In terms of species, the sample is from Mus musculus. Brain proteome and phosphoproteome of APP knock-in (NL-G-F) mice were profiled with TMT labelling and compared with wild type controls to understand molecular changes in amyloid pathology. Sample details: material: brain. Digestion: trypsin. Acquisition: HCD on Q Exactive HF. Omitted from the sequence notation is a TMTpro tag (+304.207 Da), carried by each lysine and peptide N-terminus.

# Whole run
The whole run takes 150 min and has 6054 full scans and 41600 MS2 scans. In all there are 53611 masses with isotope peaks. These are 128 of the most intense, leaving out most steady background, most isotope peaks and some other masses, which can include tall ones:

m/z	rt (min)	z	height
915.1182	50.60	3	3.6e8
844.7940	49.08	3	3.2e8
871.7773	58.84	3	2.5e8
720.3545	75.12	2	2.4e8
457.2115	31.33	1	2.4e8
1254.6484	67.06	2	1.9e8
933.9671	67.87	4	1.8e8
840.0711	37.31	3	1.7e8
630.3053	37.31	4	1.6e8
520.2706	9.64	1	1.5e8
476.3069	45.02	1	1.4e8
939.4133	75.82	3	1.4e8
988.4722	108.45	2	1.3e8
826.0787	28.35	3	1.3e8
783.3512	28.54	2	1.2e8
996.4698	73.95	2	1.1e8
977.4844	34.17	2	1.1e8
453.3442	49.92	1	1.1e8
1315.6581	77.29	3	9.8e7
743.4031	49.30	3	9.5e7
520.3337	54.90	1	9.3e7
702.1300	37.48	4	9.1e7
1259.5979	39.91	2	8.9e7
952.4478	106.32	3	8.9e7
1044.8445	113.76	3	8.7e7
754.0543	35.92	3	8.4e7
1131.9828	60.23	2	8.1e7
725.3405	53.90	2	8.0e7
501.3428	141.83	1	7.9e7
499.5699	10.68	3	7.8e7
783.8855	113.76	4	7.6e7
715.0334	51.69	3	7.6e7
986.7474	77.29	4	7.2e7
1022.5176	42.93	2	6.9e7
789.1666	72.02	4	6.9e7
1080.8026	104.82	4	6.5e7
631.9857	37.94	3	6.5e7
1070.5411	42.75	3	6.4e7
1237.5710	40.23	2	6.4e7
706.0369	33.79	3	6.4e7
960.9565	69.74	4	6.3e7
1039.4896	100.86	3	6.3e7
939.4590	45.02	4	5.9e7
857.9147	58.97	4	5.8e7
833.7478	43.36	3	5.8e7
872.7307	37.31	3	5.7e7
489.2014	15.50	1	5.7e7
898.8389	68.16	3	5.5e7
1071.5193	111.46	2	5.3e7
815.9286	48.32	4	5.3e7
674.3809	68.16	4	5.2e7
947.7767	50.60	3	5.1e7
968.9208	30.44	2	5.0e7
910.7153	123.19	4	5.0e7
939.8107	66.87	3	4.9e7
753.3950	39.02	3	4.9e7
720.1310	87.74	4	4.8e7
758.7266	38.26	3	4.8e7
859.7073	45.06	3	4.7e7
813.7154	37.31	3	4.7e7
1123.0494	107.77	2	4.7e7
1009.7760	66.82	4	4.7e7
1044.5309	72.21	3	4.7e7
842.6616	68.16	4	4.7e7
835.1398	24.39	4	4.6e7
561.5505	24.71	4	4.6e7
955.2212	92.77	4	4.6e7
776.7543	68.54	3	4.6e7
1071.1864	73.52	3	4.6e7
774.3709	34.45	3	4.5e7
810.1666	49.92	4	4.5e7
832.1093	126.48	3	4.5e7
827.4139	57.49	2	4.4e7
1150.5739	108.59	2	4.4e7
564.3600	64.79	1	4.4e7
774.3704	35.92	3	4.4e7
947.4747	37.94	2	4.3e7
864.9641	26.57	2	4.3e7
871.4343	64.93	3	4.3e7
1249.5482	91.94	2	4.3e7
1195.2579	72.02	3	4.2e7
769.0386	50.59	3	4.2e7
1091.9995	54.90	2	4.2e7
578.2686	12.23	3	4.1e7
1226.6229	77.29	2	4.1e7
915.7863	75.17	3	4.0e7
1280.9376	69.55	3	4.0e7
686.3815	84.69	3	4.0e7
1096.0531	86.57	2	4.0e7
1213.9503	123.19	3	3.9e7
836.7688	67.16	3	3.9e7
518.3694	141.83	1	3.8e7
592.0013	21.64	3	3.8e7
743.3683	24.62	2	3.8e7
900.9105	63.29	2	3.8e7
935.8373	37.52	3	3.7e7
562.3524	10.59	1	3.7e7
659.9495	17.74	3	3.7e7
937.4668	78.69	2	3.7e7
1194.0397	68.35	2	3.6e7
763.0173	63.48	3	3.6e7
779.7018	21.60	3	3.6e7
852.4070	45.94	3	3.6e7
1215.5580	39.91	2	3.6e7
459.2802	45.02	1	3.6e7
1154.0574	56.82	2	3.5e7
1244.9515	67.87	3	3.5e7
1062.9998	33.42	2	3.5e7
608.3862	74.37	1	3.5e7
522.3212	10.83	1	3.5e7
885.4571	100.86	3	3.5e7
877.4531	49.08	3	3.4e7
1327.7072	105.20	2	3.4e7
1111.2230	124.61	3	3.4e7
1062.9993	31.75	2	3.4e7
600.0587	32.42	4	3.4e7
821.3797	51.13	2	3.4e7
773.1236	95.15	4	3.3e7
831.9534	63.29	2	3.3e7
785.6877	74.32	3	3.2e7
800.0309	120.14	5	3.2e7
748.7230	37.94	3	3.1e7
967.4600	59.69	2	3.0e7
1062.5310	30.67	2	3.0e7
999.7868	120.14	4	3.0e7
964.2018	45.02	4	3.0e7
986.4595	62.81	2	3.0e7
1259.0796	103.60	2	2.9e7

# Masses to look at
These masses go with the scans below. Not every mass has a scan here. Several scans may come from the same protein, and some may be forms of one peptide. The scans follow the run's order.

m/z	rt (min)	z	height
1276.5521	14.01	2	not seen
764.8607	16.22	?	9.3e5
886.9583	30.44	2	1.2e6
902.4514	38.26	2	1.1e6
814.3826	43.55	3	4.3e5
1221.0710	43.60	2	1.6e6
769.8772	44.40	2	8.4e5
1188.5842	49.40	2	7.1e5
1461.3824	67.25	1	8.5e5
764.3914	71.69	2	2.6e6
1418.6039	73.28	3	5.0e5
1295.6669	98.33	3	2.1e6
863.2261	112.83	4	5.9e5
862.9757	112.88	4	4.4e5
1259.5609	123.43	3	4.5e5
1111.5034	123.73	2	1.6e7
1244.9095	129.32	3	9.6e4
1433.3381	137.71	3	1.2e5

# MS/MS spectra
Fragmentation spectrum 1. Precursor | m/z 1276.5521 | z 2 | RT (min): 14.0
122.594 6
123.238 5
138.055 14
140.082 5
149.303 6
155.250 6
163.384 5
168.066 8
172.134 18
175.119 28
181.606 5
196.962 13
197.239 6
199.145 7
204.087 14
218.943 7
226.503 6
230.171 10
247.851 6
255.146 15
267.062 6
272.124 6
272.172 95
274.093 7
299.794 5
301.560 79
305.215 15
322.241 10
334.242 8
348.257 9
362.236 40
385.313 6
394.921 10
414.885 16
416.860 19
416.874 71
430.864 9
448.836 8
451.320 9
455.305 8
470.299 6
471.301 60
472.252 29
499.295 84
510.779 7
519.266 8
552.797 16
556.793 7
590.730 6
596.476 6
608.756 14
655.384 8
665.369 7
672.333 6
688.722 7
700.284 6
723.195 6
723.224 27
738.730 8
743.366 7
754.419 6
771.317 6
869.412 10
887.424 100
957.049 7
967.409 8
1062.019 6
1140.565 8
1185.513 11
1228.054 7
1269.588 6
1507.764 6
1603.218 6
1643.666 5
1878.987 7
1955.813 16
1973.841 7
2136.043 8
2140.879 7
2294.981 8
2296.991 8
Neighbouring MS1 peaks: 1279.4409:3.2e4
Explained peaks: 175.119 -> y1 +R, 272.172 -> y2 +P, 472.252 -> y4 +AE, 672.333 -> y6 +AE, 743.366 -> y7 +A, 887.424 -> y9 +GS, 362.236 -> b1 +G, 499.295 -> b2 +H, 754.419 -> b5 +PSA, 1140.565 -> b9, 255.146 -> y2-NH3, 869.412 -> y9-H2O, 1185.513 -> y13-H3PO4, 1643.666 -> y17-H3PO4, 1955.813 -> y21-H3PO4, 665.369 -> b4-H2O, 334.242 -> a1, 471.301 -> a2, 272.124 -> int. AAE, 305.215 -> whole tag
Sequence: GHPSAGAEEEGGS[Phospho]DGSAAEAEPR (95%)
From: Eukaryotic translation initiation factor 3 subunit B (Eif3b, Q8JZQ9)

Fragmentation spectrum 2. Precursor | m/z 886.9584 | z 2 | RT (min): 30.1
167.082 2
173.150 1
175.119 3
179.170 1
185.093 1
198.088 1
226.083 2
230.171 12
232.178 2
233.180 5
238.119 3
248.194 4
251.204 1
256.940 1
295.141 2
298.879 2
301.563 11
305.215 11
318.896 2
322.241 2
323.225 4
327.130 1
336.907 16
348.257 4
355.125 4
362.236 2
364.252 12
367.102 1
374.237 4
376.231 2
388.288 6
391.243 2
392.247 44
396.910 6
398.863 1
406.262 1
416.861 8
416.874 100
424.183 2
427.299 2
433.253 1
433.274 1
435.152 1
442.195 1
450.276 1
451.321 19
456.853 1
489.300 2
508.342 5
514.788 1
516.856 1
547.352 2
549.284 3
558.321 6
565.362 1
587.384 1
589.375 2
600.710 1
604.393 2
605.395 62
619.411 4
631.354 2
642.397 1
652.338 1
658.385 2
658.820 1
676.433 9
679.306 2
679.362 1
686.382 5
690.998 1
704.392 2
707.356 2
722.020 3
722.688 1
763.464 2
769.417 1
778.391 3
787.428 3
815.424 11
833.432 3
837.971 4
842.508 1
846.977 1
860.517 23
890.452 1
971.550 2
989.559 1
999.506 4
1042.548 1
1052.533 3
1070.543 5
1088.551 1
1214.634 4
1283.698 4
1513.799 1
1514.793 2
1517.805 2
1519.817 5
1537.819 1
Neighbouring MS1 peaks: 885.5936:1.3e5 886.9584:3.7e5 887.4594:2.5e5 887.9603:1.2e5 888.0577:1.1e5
Explained peaks: 451.321 -> y1 +K, 508.342 -> y2 +G, 605.395 -> y3 +P, 676.433 -> y4 +A, 763.464 -> y5 +S, 860.517 -> y6 +P, 989.559 -> y7 +E, 392.247 -> b1 +S, 489.300 -> b2 +P, 587.384 -> y3-H2O, 842.508 -> y6-H2O, 971.550 -> y7-H2O, 1283.698 -> y10-H3PO4, 558.321 -> b3-H3PO4, 686.382 -> b4-H3PO4, 815.424 -> b5-H3PO4, 999.506 -> b7-H3PO4, 1070.543 -> b8-H3PO4, 364.252 -> a1, 837.971 -> parent-H3PO4++, 167.082 -> int. PS-H2O, 185.093 -> int. PS, 442.195 -> int. QEPS, 305.215 -> whole tag
Sequence: SPS[Phospho]QEPSAPGK (99%)
From: Eukaryotic translation initiation factor 3 subunit B (Eif3b, Q8JZQ9)

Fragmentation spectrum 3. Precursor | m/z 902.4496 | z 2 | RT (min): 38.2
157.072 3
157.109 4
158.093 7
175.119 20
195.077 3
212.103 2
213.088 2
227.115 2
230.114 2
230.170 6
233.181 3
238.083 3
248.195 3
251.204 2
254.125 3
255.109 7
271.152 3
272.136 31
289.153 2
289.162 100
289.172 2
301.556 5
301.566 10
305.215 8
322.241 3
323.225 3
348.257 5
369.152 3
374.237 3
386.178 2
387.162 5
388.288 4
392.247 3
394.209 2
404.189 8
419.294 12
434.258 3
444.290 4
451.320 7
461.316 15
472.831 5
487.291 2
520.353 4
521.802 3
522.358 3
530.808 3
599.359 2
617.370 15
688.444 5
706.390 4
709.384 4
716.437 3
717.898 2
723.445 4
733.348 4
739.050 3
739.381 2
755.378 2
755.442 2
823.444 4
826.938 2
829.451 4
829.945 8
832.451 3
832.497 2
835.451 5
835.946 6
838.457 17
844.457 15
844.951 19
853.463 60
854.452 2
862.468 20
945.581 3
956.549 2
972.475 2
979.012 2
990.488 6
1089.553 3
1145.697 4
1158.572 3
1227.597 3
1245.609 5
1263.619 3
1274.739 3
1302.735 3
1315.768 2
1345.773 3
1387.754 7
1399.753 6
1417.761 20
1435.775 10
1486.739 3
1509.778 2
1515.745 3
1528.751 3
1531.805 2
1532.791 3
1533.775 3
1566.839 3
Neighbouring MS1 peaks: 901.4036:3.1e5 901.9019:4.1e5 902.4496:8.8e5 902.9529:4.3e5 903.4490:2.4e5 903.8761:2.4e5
Explained peaks: 175.119 -> y1 +R, 289.162 -> y2 +N, 404.189 -> y3 +D, 733.348 -> y6 +SLE, 990.488 -> y9 +SGI, 1089.553 -> y10 +V, 461.316 -> b1 +R, 1515.745 -> b11, 157.109 -> y1-H2O, 158.093 -> y1-NH3, 271.152 -> y2-H2O, 272.136 -> y2-NH3, 386.178 -> y3-H2O, 387.162 -> y3-NH3, 972.475 -> y9-H2O, 1245.609 -> y12-H3PO4, 617.370 -> b3-H3PO4, 716.437 -> b4-H3PO4, 487.291 -> b7-H3PO4++, 530.808 -> b8-H3PO4++, 1302.735 -> b10-H3PO4, 1417.761 -> b11-H3PO4, 709.384 -> b11-H3PO4++, 1531.805 -> b12-H3PO4, 520.353 -> a2, 853.463 -> parent-H3PO4++, 305.215 -> whole tag
Sequence: RSS[Phospho]VSGISLEDNR (70%) / RS[Phospho]SVSGISLEDNR (30%)
The peaks do not settle the modification site.
From: PDZ and LIM domain protein 4 (Pdlim4, P70271)

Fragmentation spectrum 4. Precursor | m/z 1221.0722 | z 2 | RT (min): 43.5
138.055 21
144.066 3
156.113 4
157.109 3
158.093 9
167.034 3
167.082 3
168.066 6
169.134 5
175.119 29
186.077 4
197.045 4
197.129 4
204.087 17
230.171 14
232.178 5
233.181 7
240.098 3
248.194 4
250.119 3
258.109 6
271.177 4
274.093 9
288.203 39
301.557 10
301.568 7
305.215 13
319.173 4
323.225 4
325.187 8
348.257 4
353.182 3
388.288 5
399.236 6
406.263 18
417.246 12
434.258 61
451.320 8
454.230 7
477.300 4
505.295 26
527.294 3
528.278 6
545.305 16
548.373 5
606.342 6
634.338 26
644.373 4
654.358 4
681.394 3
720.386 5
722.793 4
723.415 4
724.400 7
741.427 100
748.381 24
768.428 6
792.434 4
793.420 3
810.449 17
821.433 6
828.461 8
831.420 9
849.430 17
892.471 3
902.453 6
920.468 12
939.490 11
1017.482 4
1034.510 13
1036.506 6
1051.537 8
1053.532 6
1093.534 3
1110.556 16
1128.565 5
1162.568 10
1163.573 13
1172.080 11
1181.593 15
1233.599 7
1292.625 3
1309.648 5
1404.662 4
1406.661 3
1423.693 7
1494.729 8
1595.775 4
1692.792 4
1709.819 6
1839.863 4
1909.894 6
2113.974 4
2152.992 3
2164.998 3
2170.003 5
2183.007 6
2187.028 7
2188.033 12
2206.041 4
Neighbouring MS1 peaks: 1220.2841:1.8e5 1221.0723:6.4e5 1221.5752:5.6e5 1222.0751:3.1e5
Explained peaks: 175.119 -> y1 +R, 288.203 -> y2 +L, 417.246 -> y3 +E, 545.305 -> y4 +Q, 644.373 -> y5 +V, 741.427 -> y6 +P, 434.258 -> b1 +E, 505.295 -> b2 +A, 634.338 -> b3 +E, 748.381 -> b4 +N, 849.430 -> b5 +T, 920.468 -> b6 +A, 1034.510 -> b7 +N, 1162.568 -> b8 +Q, 1233.599 -> b9 +A, 1404.662 -> b11 +GN, 157.109 -> y1-H2O, 158.093 -> y1-NH3, 271.177 -> y2-NH3, 399.236 -> y3-H2O, 527.294 -> y4-H2O, 528.278 -> y4-NH3, 723.415 -> y6-H2O, 724.400 -> y6-NH3, 810.449 -> y7-H3PO4, 939.490 -> y8-H3PO4, 1053.532 -> y9-H3PO4, 1110.556 -> y10-H3PO4, 1181.593 -> y11-H3PO4, 1309.648 -> y12-H3PO4, 1423.693 -> y13-H3PO4, 1494.729 -> y14-H3PO4, 1595.775 -> y15-H3PO4, 1709.819 -> y16-H3PO4, 1909.894 -> y18-H3PO4, 831.420 -> b5-H2O, 902.453 -> b6-H2O, 1017.482 -> b7-NH3, 406.263 -> a1, 477.300 -> a2, 606.342 -> a3, 720.386 -> a4, 821.433 -> a5, 892.471 -> a6, 1172.080 -> parent-H3PO4++, 169.134 -> int. PV-CO, 197.129 -> int. PV, 240.098 -> int. QE-H2O, 258.109 -> int. QE, 325.187 -> int. PVQ, 454.230 -> int. PVQE, 305.215 -> whole tag, 1163.573 -> b8 iso1
Sequence: EAENTANQAGNES[Phospho]PVQELR (99%)
From: WD repeat-containing protein 44 (Wdr44, Q6NVE8)

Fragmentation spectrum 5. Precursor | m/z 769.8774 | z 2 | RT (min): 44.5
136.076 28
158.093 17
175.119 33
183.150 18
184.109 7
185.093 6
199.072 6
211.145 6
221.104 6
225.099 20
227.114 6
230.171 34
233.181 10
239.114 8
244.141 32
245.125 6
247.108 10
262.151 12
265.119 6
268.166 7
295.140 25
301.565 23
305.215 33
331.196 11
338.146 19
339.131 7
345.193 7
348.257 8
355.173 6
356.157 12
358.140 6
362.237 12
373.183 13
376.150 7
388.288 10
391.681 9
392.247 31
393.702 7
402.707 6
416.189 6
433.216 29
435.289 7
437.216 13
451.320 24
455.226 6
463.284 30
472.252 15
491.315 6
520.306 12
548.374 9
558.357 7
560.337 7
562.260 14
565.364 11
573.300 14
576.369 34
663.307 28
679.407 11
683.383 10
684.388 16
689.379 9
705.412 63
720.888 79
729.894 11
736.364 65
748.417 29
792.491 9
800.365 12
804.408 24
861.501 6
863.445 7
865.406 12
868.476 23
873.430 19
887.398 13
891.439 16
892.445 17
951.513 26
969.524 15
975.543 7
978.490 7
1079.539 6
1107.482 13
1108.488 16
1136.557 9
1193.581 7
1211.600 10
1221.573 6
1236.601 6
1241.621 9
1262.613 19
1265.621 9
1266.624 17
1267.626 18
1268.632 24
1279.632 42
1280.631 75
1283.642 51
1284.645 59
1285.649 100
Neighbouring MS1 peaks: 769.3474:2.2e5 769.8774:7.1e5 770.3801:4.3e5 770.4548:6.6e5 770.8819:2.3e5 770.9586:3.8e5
Explained peaks: 175.119 -> y1 +R, 362.237 -> b1 +G, 463.284 -> b2 +T, 576.369 -> b3 +I, 705.412 -> b4 +E, 868.476 -> b5 +Y, 969.524 -> b6 +T, 158.093 -> y1-NH3, 244.141 -> y2-H3PO4, 373.183 -> y3-H3PO4, 472.252 -> y4-H3PO4, 573.300 -> y5-H3PO4, 736.364 -> y6-H3PO4, 865.406 -> y7-H3PO4, 978.490 -> y8-H3PO4, 1079.539 -> y9-H3PO4, 558.357 -> b3-H2O, 951.513 -> b6-H2O, 435.289 -> a2, 548.374 -> a3, 720.888 -> parent-H3PO4++, 136.076 -> imm(Y), 305.215 -> whole tag
Sequence: GTIEYTVES[Phospho]R (95%)
From: Oxidation resistance protein 1 (Oxr1, Q4KMM3)
Likely co-fragmented peptide: SQLDINNK/2 at m/z 770.46, with 451.320 -> y1, 520.306 -> b2, 565.364 -> y2, 679.407 -> y3, 748.417 -> b4, 792.491 -> y4, 861.501 -> b5, 975.543 -> b6

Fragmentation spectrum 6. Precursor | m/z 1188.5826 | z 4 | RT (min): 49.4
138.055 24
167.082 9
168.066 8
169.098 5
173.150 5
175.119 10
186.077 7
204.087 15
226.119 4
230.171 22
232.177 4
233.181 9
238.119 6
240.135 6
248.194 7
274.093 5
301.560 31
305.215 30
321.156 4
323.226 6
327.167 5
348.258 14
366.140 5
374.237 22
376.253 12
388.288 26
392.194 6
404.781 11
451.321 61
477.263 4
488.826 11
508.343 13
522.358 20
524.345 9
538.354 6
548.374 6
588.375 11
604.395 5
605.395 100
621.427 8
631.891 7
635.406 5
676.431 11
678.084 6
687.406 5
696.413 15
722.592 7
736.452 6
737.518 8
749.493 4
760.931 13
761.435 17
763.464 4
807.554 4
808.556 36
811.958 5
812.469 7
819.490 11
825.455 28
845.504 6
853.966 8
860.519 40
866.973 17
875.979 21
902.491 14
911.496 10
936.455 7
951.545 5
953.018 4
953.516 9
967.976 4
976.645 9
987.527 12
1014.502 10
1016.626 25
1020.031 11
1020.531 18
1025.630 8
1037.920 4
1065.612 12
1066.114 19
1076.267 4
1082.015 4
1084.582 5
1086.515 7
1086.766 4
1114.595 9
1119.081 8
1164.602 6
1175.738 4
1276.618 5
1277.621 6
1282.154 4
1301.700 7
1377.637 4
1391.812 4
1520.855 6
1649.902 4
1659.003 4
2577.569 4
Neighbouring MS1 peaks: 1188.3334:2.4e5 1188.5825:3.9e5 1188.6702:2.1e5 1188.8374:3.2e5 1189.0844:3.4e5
Explained peaks: 451.321 -> y1 +K, 508.343 -> y2 +G, 605.395 -> y3 +P, 676.431 -> y4 +A, 763.464 -> y5 +S, 860.519 -> y6 +P, 1301.700 -> y10, 376.253 -> b1 +A, 808.556 -> b2 +K, 404.781 -> b2++, 976.645 -> b4 +PA, 488.826 -> b4++, 524.345 -> b5++ +A, 1175.738 -> b6 +Q, 588.375 -> b6++, 631.891 -> b7++ +S, 1391.812 -> b8 +E, 696.413 -> b8++, 1520.855 -> b9 +E, 760.931 -> b9++, 1649.902 -> b10 +E, 825.455 -> b10++, 875.979 -> b11++ +T, 911.496 -> b12++ +A, 1020.031 -> y17-H3PO4++, 1119.081 -> y19-H3PO4++, 1282.154 -> y23-H3PO4++, 687.406 -> b8-H2O++, 866.973 -> b11-H2O++, 902.491 -> b12-H2O++, 953.018 -> b13-H2O++, 953.516 -> b13-NH3++, 348.258 -> a1, 169.098 -> int. PA, 226.119 -> int. PQ, 240.135 -> int. PAA, 327.167 -> int. TPQ, 305.215 -> whole tag, 761.435 -> b9++ iso1, 1020.531 -> y17-H3PO4++ iso1
Sequence: AKPAAQSEEETATS[Phospho]PAASPTPQSAERS[Phospho]PSQEPSAPGK isolated at M+1 (25%) / AKPAAQSEEET[Phospho]ATSPAASPTPQSAERS[Phospho]PSQEPSAPGK isolated at M+1 (15%) / AKPAAQSEEETATSPAAS[Phospho]PTPQSAERS[Phospho]PSQEPSAPGK isolated at M+1 (15%) / AKPAAQSEEETAT[Phospho]SPAASPTPQSAERS[Phospho]PSQEPSAPGK isolated at M+1 (10%) / anything else (35%)
The peaks do not settle the modification site.
From: Eukaryotic translation initiation factor 3 subunit B (Eif3b, Q8JZQ9), if the peptide is right

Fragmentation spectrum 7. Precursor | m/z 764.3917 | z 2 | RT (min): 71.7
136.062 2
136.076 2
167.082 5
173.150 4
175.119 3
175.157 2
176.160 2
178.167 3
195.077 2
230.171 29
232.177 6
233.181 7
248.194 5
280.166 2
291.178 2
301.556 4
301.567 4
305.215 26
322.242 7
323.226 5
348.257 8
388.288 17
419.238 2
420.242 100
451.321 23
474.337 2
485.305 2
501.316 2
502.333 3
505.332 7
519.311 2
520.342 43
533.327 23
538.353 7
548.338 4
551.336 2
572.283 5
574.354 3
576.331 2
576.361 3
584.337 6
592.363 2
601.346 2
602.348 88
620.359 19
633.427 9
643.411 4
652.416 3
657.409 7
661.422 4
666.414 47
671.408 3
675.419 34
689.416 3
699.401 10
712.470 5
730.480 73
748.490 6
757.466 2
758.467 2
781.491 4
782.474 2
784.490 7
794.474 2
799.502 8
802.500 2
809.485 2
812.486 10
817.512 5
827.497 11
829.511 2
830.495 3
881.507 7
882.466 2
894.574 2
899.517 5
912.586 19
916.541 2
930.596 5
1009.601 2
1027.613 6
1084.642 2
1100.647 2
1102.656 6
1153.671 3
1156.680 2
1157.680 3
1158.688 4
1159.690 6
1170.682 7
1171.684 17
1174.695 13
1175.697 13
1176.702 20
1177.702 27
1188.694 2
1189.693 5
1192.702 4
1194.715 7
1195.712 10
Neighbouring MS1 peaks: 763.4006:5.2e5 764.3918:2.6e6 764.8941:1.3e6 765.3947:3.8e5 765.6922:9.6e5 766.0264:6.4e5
Explained peaks: 451.321 -> y1 +K, 420.242 -> b1 +D, 533.327 -> b2 +L, 520.342 -> y2-H3PO4, 633.427 -> y3-H3PO4, 730.480 -> y4-H3PO4, 602.348 -> b3-H3PO4, 699.401 -> b4-H3PO4, 812.486 -> b5-H3PO4, 505.332 -> a2, 305.215 -> whole tag
Sequence: DLS[Phospho]PIS[Phospho]K (99%)
From: Voltage-dependent calcium channel gamma-3 subunit (Cacng3, Q9JJV5)

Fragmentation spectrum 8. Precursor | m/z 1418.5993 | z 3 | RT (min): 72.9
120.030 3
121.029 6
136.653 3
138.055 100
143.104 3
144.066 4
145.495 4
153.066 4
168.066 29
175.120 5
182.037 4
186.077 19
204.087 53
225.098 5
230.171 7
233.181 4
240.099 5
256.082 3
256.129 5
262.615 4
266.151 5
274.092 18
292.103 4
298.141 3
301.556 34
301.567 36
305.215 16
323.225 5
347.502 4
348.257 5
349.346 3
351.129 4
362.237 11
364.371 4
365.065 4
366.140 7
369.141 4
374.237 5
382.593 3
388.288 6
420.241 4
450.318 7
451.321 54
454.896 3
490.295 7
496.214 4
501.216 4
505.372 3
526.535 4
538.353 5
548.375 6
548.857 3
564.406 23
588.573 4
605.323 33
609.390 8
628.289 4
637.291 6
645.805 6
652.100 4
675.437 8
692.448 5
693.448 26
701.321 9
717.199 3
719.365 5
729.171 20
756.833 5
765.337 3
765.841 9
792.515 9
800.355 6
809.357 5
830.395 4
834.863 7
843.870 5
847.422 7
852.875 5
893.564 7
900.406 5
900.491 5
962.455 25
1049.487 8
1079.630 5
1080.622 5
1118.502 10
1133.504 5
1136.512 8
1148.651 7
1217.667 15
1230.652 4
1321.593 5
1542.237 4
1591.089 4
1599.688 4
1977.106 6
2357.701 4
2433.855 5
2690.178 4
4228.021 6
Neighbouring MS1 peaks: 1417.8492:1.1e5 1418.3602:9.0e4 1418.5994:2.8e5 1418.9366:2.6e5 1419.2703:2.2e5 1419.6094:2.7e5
Explained peaks: 451.321 -> y1 +K, 564.406 -> y2 +L, 693.448 -> y3 +E, 792.515 -> y4 +V, 893.564 -> y5 +T, 1079.630 -> y7 +GE, 362.237 -> b1 +G, 490.295 -> b2 +Q, 605.323 -> b3 +D, 719.365 -> b4 +N, 847.422 -> b5 +Q, 962.455 -> b6 +D, 1049.487 -> b7 +S, 1136.512 -> b8 +S, 637.291 -> b9++ +H, 701.321 -> b10++ +Q, 765.841 -> b11++ +E, 809.357 -> b12++ +S, 675.437 -> y3-H2O, 1148.651 -> y8-H3PO4, 830.395 -> b5-NH3, 1118.502 -> b8-H2O, 628.289 -> b9-H2O++, 756.833 -> b11-H2O++, 1599.688 -> b12-H2O, 843.870 -> b13-H3PO4++, 900.406 -> b14-H3PO4++, 305.215 -> whole tag
Sequence: GQDNQDSSHQESS[Phospho]LQQEAGEDSVS[Phospho]S[Phospho]GETVELK (45%) / GQDNQDSSHQESS[Phospho]LQQEAGEDS[Phospho]VSS[Phospho]GETVELK (35%) / GQDNQDSSHQESSLQQEAGEDS[Phospho]VS[Phospho]S[Phospho]GETVELK (5%) / GQDNQDSSHQESS[Phospho]LQQEAGEDS[Phospho]VS[Phospho]SGETVELK (5%)
The peaks do not settle the modification site.
From: Oxidation resistance protein 1 (Oxr1, Q4KMM3)

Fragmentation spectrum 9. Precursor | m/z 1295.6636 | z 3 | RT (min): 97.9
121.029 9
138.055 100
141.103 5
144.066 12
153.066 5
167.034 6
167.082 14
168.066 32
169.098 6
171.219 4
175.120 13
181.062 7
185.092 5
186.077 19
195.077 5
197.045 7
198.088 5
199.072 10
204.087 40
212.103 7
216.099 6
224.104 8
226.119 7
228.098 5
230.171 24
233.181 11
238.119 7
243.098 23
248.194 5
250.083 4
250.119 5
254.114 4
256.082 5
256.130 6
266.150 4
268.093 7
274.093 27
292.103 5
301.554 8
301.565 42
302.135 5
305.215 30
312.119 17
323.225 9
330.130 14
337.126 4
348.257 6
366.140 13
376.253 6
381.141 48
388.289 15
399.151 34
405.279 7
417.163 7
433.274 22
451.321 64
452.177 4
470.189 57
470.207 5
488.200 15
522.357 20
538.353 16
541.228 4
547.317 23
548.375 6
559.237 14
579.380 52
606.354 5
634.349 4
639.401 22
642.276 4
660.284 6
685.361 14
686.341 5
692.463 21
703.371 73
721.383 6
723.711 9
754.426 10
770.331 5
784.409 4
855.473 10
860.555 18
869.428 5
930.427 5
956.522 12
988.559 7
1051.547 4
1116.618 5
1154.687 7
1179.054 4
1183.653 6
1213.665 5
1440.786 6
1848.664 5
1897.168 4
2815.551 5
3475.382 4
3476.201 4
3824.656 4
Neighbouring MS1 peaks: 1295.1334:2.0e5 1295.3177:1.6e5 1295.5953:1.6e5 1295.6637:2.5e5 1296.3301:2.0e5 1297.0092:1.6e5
Explained peaks: 451.321 -> y1 +K, 538.353 -> y2 +S, 639.401 -> y3 +T, 754.426 -> y4 +D, 855.473 -> y5 +T, 956.522 -> y6 +T, 1183.653 -> y8 +NL, 1440.786 -> y11 +SGI, 433.274 -> b1 +Q, 547.317 -> b2 +N, 634.349 -> b3 +S, 721.383 -> b4 +S, 703.371 -> b4-H2O, 405.279 -> a1, 606.354 -> a3, 305.215 -> whole tag
Sequence: QNSSPPS[Phospho]SLNKNN[Deamidated]SAIDSGINLTTDTSK isolated at M+1 (30%) / QNSSPPS[Phospho]SLNKN[Deamidated]NSAIDSGINLTTDTSK isolated at M+1 (20%) / QNSSPPS[Phospho]SLN[Deamidated]KNNSAIDSGINLTTDTSK isolated at M+1 (20%) / QNSS[Phospho]PPSSLNKNNSAIDSGINLTTDTSK isolated at M+2 (10%) / anything else (20%)
From: Plasma membrane calcium-transporting ATPase 2 (Atp2b2, Q9R0K7), if the peptide is right

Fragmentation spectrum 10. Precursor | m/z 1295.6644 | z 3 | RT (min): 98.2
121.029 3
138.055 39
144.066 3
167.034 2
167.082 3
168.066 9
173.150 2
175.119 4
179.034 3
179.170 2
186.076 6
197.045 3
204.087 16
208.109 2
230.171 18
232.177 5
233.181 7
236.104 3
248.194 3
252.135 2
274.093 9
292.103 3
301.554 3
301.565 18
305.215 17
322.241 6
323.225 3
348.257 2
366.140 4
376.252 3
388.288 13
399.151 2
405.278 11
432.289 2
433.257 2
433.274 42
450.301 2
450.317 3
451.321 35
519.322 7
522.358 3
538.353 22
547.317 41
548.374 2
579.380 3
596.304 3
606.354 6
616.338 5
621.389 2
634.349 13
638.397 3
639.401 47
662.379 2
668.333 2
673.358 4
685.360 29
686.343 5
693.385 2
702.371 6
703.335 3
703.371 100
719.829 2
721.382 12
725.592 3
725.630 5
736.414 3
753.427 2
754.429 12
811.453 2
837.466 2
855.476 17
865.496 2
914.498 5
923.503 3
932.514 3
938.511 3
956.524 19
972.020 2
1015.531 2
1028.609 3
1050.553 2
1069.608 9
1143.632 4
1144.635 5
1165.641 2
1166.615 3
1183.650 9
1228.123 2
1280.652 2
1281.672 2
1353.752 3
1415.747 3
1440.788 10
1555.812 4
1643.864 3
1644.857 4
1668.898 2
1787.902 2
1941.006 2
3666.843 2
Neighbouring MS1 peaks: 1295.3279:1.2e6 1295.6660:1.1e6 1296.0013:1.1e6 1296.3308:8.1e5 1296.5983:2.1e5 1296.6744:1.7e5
Explained peaks: 451.321 -> y1 +K, 538.353 -> y2 +S, 639.401 -> y3 +T, 754.429 -> y4 +D, 855.476 -> y5 +T, 956.524 -> y6 +T, 1069.608 -> y7 +L, 1183.650 -> y8 +N, 1353.752 -> y10 +GI, 1440.788 -> y11 +S, 1555.812 -> y12 +D, 1668.898 -> y13 +I, 1941.006 -> y16 +NSA, 433.274 -> b1 +Q, 547.317 -> b2 +N, 634.349 -> b3 +S, 721.382 -> b4 +S, 621.389 -> y3-H2O, 736.414 -> y4-H2O, 837.466 -> y5-H2O, 938.511 -> y6-H2O, 1165.641 -> y8-H2O, 1166.615 -> y8-NH3, 616.338 -> b3-H2O, 703.371 -> b4-H2O, 923.503 -> b12-H3PO4++, 1415.747 -> b22-H3PO4++, 405.278 -> a1, 519.322 -> a2, 606.354 -> a3, 693.385 -> a4, 662.379 -> int. NKN[Deamidated], 305.215 -> whole tag
Sequence: QNSSPPS[Phospho]SLNKN[Deamidated]NSAIDSGINLTTDTSK isolated at M+1 (55%) / QNSSPPS[Phospho]SLN[Deamidated]KNNSAIDSGINLTTDTSK isolated at M+1 (35%)
From: Plasma membrane calcium-transporting ATPase 2 (Atp2b2, Q9R0K7)

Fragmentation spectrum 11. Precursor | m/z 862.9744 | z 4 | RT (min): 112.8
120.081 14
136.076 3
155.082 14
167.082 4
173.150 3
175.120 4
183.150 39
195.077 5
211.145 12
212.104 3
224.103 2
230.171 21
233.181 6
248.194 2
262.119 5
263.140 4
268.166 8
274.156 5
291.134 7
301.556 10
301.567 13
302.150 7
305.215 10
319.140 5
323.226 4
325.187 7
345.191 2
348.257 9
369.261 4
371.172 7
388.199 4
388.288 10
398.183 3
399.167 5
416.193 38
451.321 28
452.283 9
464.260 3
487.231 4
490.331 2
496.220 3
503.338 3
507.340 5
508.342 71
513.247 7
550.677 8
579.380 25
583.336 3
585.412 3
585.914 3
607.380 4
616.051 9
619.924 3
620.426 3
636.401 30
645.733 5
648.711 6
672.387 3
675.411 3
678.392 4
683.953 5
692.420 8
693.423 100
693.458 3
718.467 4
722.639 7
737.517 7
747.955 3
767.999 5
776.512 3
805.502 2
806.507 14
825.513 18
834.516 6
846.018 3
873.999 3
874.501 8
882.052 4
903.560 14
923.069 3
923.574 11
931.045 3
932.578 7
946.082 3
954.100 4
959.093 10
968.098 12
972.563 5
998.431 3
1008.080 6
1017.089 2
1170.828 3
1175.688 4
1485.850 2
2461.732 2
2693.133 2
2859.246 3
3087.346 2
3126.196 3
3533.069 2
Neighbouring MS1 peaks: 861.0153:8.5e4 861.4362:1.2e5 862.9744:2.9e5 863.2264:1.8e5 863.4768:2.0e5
Explained peaks: 451.321 -> y1 +K, 508.342 -> y2 +G, 579.380 -> y3 +A, 636.401 -> y4 +G, 693.423 -> y5 +G, 806.507 -> y6 +L, 903.560 -> y7 +P, 452.283 -> y7++, 737.517 -> b1 +K, 369.261 -> b1++, 585.412 -> b2++ +K, 490.331 -> y2-H2O, 619.924 -> b3-H3PO4++, 683.953 -> b4-H3PO4++, 874.501 -> b7-H3PO4++, 931.045 -> b8-H3PO4++, 1017.089 -> b10-H3PO4++, 268.166 -> int. PLG, 302.150 -> int. PGF, 319.140 -> int. GFN, 325.187 -> int. NPL, 416.193 -> int. PGFN, 513.247 -> int. PGFNP, 120.081 -> imm(F), 305.215 -> whole tag, 585.914 -> b2++ iso1, 620.426 -> b3-H3PO4++ iso1
Sequence: KKS[Phospho]QS[Phospho]VDITAPGFNPLGGAGK (95%)
From: Oxidation resistance protein 1 (Oxr1, Q4KMM3)

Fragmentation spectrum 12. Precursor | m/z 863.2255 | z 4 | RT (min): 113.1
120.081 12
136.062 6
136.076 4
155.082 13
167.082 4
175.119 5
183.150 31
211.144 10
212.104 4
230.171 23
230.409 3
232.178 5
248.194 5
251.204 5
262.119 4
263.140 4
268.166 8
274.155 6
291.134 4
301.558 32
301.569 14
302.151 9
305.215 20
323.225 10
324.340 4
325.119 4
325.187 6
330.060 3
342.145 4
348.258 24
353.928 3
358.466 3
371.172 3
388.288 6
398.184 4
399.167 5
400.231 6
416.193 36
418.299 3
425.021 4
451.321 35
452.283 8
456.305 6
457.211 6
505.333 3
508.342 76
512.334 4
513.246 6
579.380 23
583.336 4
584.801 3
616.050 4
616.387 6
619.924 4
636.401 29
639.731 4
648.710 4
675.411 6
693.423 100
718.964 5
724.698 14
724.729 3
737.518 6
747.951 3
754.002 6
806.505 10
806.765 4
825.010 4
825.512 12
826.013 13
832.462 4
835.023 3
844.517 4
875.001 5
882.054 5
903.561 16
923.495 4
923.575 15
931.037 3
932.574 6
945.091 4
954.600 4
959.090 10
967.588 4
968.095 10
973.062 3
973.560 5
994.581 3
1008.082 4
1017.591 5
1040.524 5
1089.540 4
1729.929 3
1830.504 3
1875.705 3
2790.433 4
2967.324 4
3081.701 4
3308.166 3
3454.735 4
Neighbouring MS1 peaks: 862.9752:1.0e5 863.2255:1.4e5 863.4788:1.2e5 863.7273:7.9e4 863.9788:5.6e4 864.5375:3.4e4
Explained peaks: 451.321 -> y1 +K, 508.342 -> y2 +G, 579.380 -> y3 +A, 636.401 -> y4 +G, 693.423 -> y5 +G, 806.505 -> y6 +L, 903.561 -> y7 +P, 452.283 -> y7++, 737.518 -> b1 +K, 923.495 -> b7++, 619.924 -> b3-H3PO4++, 931.037 -> b8-H3PO4++, 268.166 -> int. PLG, 302.151 -> int. PGF, 325.187 -> int. NPL, 416.193 -> int. PGFN, 513.246 -> int. PGFNP, 120.081 -> imm(F), 305.215 -> whole tag
Sequence: KKS[Phospho]QS[Phospho]VDITAPGFNPLGGAGK isolated at M+1 (95%)
From: Oxidation resistance protein 1 (Oxr1, Q4KMM3)

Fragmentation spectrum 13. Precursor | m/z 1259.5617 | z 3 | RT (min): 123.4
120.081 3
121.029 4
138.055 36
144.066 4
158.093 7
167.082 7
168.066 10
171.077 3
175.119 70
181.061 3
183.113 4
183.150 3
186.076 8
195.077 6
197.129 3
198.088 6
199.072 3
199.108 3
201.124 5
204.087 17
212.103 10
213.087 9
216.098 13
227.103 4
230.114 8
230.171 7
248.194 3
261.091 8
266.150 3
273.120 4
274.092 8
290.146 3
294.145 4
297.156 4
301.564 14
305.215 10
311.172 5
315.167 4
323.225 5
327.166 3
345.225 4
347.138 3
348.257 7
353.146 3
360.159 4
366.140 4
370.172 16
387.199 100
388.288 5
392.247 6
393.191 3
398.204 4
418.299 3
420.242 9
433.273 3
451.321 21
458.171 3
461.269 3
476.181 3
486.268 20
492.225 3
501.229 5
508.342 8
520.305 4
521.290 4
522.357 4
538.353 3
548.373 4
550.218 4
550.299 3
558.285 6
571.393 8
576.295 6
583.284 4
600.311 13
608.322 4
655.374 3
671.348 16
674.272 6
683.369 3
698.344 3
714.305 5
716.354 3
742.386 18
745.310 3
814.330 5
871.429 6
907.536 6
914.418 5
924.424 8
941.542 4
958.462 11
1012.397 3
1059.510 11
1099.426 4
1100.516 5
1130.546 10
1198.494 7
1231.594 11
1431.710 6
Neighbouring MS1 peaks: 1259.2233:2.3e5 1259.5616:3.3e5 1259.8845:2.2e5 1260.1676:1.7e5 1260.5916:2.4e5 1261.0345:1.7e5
Explained peaks: 175.119 -> y1 +R, 290.146 -> y2 +D, 387.199 -> y3 +P, 486.268 -> y4 +V, 600.311 -> y5 +N, 671.348 -> y6 +A, 742.386 -> y7 +A, 871.429 -> y8 +E, 958.462 -> y9 +S, 1059.510 -> y10 +T, 1130.546 -> y11 +A, 1231.594 -> y12 +T, 1431.710 -> y14 +SL, 716.354 -> y14++, 392.247 -> b1 +S, 674.272 -> b3 +S[Phospho]D, 745.310 -> b4 +A, 158.093 -> y1-NH3, 273.120 -> y2-NH3, 370.172 -> y3-NH3, 583.284 -> y5-NH3, 461.269 -> b2-H3PO4, 576.295 -> b3-H3PO4, 814.330 -> b5-H3PO4, 183.113 -> int. TV-H2O, 197.129 -> int. VP, 198.088 -> int. SQ-H2O, 201.124 -> int. TV, 212.103 -> int. QT-H2O, 213.087 -> int. PD, 216.098 -> int. SQ, 230.114 -> int. QT, 261.091 -> int. ME, 297.156 -> int. SVQ-H2O, 311.172 -> int. NVP, 315.167 -> int. SVQ, 347.138 -> int. SQM, 360.159 -> int. MEV, 476.181 -> int. SQME, 305.215 -> whole tag
Sequence: SS[Phospho]DAS[Phospho]SESVQTVSQMEVQSLTATSEAANVPDR isolated at M+1 (40%) / SS[Phospho]DASSESVQTVS[Phospho]QMEVQSLTATSEAANVPDR isolated at M+1 (15%) / SS[Phospho]DASSES[Phospho]VQTVSQMEVQSLTATSEAANVPDR isolated at M+1 (15%) / SS[Phospho]DASSESVQT[Phospho]VSQMEVQSLTATSEAANVPDR isolated at M+1 (10%) / anything else (20%)
The peaks do not settle the modification site.
From: Oxidation resistance protein 1 (Oxr1, Q4KMM3)

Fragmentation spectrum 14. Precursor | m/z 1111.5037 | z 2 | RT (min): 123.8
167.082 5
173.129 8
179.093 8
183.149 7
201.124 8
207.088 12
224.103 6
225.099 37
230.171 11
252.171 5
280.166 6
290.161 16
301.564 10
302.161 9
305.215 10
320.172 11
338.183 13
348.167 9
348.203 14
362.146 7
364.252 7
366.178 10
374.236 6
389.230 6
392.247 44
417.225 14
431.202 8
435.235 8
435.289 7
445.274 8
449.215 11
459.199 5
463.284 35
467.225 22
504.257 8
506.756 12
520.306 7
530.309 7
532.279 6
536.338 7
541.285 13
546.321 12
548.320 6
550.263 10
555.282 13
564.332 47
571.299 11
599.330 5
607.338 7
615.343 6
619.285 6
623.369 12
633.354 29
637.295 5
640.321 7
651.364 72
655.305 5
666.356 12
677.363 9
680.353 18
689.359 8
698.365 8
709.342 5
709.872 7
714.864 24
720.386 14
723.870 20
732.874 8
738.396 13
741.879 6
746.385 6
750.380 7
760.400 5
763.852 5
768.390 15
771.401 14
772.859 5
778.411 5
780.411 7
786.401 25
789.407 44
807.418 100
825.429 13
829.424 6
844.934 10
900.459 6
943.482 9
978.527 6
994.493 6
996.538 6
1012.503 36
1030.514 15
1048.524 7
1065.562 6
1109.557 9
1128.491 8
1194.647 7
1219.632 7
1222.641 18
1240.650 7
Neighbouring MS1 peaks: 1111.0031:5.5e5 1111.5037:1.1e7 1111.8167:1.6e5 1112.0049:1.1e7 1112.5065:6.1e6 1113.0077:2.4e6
Explained peaks: 786.401 -> y7, 996.538 -> y9 +PL, 392.247 -> b1 +S, 463.284 -> b2 +A, 564.332 -> b3 +T, 651.364 -> b4 +S, 738.396 -> b5 +S, 201.124 -> y2-H2O, 768.390 -> y7-H2O, 978.527 -> y9-H2O, 1065.562 -> y10-H3PO4, 1219.632 -> y12-H3PO4, 445.274 -> b2-H2O, 546.321 -> b3-H2O, 633.354 -> b4-H2O, 720.386 -> b5-H2O, 807.418 -> b6-H3PO4, 1128.491 -> b9-H3PO4, 364.252 -> a1, 435.289 -> a2, 536.338 -> a3, 623.369 -> a4, 320.172 -> int. LHS-H2O, 338.183 -> int. LHS, 348.203 -> int. PLH, 435.235 -> int. PLHS, 467.225 -> int. HSLE, 548.320 -> int. PLHSL, 677.363 -> int. PLHSLE, 305.215 -> whole tag
Sequence: SATSSS[Phospho]PGS[Phospho]PLHSLETSL (85%) / SATSSS[Phospho]PGS[Phospho]PIHSLETSL (5%)
The sequence fits with Ile and with Leu.
From: Plasma membrane calcium-transporting ATPase 2 (Atp2b2, Q9R0K7) (or a close relative)

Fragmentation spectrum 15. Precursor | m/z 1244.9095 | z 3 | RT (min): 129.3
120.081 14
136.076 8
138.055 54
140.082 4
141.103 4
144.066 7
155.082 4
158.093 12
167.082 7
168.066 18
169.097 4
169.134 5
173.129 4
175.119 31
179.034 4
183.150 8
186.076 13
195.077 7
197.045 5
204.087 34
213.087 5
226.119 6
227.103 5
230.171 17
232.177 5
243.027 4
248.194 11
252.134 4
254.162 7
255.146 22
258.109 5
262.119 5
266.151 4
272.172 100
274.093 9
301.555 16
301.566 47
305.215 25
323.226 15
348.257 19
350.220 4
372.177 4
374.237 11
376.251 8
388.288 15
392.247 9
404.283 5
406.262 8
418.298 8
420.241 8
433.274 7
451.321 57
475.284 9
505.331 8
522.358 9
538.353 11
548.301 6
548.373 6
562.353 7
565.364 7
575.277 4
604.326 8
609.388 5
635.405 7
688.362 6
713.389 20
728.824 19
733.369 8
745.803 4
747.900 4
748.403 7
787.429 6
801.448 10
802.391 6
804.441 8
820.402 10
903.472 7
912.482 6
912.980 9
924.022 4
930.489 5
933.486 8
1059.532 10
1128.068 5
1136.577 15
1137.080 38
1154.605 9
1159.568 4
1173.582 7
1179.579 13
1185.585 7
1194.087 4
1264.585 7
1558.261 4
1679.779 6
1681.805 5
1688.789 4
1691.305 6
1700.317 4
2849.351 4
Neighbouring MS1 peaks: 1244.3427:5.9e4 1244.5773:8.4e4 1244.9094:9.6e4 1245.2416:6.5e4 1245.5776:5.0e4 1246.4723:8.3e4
Explained peaks: 175.119 -> y1 +R, 272.172 -> y2 +P, 575.277 -> y5 +SSE, 688.362 -> y6 +L, 801.448 -> y7 +L, 930.489 -> y8 +E, 1059.532 -> y9 +E, 713.389 -> y12++ +PIR, 392.247 -> b1 +S, 158.093 -> y1-NH3, 254.162 -> y2-H2O, 255.146 -> y2-NH3, 912.482 -> y8-H2O, 747.900 -> y13-H3PO4++, 804.441 -> y14-H3PO4++, 1136.577 -> y20-H3PO4++, 1194.087 -> y21-H3PO4++, 475.284 -> b2-H3PO4, 604.326 -> b3-H3PO4, 733.369 -> b4-H3PO4, 820.402 -> b5-H3PO4, 933.486 -> b6-H3PO4, 1264.585 -> b9-H3PO4, 372.177 -> int. EEL, 120.081 -> imm(F), 305.215 -> whole tag, 748.403 -> y13-H3PO4++ iso1, 1137.080 -> y20-H3PO4++ iso1
Sequence: ST[Phospho]EESLSEDAFTESELS[Phospho]PIREELLSSEPR isolated at M+1 (65%) / STEES[Phospho]LSEDAFTESELS[Phospho]PIREELLSSEPR isolated at M+1 (15%) / S[Phospho]TEESLSEDAFTESELS[Phospho]PIREELLSSEPR isolated at M+1 (10%) / anything else (10%)
The peaks do not settle the modification site.
From: Oxidation resistance protein 1 (Oxr1, Q4KMM3)

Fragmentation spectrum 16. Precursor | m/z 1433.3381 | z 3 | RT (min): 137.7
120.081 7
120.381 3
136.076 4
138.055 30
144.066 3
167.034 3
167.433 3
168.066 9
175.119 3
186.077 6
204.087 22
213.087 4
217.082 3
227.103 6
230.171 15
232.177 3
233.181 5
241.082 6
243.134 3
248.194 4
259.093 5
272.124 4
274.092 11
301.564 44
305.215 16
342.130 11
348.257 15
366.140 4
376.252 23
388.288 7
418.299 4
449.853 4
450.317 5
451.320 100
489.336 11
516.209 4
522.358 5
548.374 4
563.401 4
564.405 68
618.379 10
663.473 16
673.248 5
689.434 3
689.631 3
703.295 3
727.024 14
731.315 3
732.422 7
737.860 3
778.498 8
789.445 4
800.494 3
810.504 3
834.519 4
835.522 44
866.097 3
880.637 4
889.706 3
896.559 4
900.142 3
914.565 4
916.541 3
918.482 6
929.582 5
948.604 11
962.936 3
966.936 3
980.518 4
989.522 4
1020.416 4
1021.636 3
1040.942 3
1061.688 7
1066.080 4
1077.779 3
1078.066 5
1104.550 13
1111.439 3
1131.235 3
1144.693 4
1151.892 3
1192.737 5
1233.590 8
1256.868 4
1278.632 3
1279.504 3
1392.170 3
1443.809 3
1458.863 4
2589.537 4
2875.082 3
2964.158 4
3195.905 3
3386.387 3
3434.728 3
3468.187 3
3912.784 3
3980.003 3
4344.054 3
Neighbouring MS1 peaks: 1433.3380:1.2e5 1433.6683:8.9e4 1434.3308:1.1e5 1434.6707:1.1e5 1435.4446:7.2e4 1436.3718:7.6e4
Explained peaks: 451.320 -> y1 +K, 564.405 -> y2 +L, 663.473 -> y3 +V, 778.498 -> y4 +D, 835.522 -> y5 +G, 948.604 -> y6 +L, 1061.688 -> y7 +L, 376.252 -> b1 +A, 489.336 -> b2 +L, 618.379 -> b3 +E, 732.422 -> b4 +N, 789.445 -> b5 +G, 918.482 -> b6 +E, 989.522 -> b7 +A, 1104.550 -> b8 +D, 1233.590 -> b9 +E, 1392.170 -> y22-H3PO4++, 348.257 -> a1, 213.087 -> int. DP, 227.103 -> int. EP, 241.082 -> int. EE-H2O, 243.134 -> int. LE, 259.093 -> int. EE, 272.124 -> int. GDV, 342.130 -> int. DEP, 703.295 -> int. PEDFVD, 120.081 -> imm(F), 305.215 -> whole tag
Sequence: ALENGEADEPSFSDPEDFVDDVS[Phospho]EEELLGDVLK (45%) / ALENGEADEPSFS[Phospho]DPEDFVDDVSEEELLGDVLK (35%) / ALENGEADEPS[Phospho]FSDPEDFVDDVSEEELLGDVLK (20%)
The peaks do not settle the modification site.
From: Eukaryotic translation initiation factor 3 subunit B (Eif3b, Q8JZQ9)

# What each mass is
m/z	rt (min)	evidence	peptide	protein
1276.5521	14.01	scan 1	GHPSAGAEEEGGS[Phospho]DGSAAEAEPR	Eif3b
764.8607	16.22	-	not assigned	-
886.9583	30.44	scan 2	SPS[Phospho]QEPSAPGK	Eif3b
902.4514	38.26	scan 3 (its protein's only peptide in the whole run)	RSS[Phospho]VSGISLEDNR (site uncertain)	Pdlim4 (rests on one peptide)
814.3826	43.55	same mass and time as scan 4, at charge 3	EAENTANQAGNES[Phospho]PVQELR	Wdr44
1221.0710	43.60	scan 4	EAENTANQAGNES[Phospho]PVQELR	Wdr44
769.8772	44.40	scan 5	GTIEYTVES[Phospho]R	Oxr1
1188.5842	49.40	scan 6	AKPAAQSEEETATS[Phospho]PAASPTPQSAERS[Phospho]PSQEPSAPGK isolated at M+1 (only a guess)	Eif3b, if the peptide is right
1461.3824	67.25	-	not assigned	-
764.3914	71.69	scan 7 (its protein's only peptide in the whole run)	DLS[Phospho]PIS[Phospho]K	Cacng3 (rests on one peptide)
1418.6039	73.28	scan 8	GQDNQDSSHQESS[Phospho]LQQEAGEDSVS[Phospho]S[Phospho]GETVELK (site uncertain)	Oxr1
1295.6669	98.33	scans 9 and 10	QNSSPPS[Phospho]SLNKN[Deamidated]NSAIDSGINLTTDTSK isolated at M+1 (uncertain)	Atp2b2
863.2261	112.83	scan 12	KKS[Phospho]QS[Phospho]VDITAPGFNPLGGAGK isolated at M+1	Oxr1
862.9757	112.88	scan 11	KKS[Phospho]QS[Phospho]VDITAPGFNPLGGAGK	Oxr1
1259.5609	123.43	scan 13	SS[Phospho]DAS[Phospho]SESVQTVSQMEVQSLTATSEAANVPDR isolated at M+1 (site uncertain)	Oxr1
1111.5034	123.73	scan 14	SATSSS[Phospho]PGS[Phospho]PLHSLETSL	Atp2b2 (or a close relative)
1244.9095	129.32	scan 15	ST[Phospho]EESLSEDAFTESELS[Phospho]PIREELLSSEPR isolated at M+1 (site uncertain)	Oxr1
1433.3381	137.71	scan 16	ALENGEADEPSFSDPEDFVDDVS[Phospho]EEELLGDVLK (site uncertain)	Eif3b

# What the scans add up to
- Scans 1, 2 and 16: 3 peptides of Eukaryotic translation initiation factor 3 subunit B (Eif3b, Q8JZQ9). These scans cover residues 88-98 and 108-163 of its 803 residues. Scan 6 may belong here too.
- Scans 5, 8, 11, 12, 13 and 15: 5 peptides of Oxidation resistance protein 1 (Oxr1, Q4KMM3). These scans cover residues 11-31, 96-105, 330-358, 362-393 and 439-470 of its 866 residues.
- Scans 10 and 14: 2 peptides of Plasma membrane calcium-transporting ATPase 2 (Atp2b2, Q9R0K7). These scans cover residues 1153-1198 of its 1198 residues. 1 of the peptides could also come from a close relative. Scan 9 may belong here too.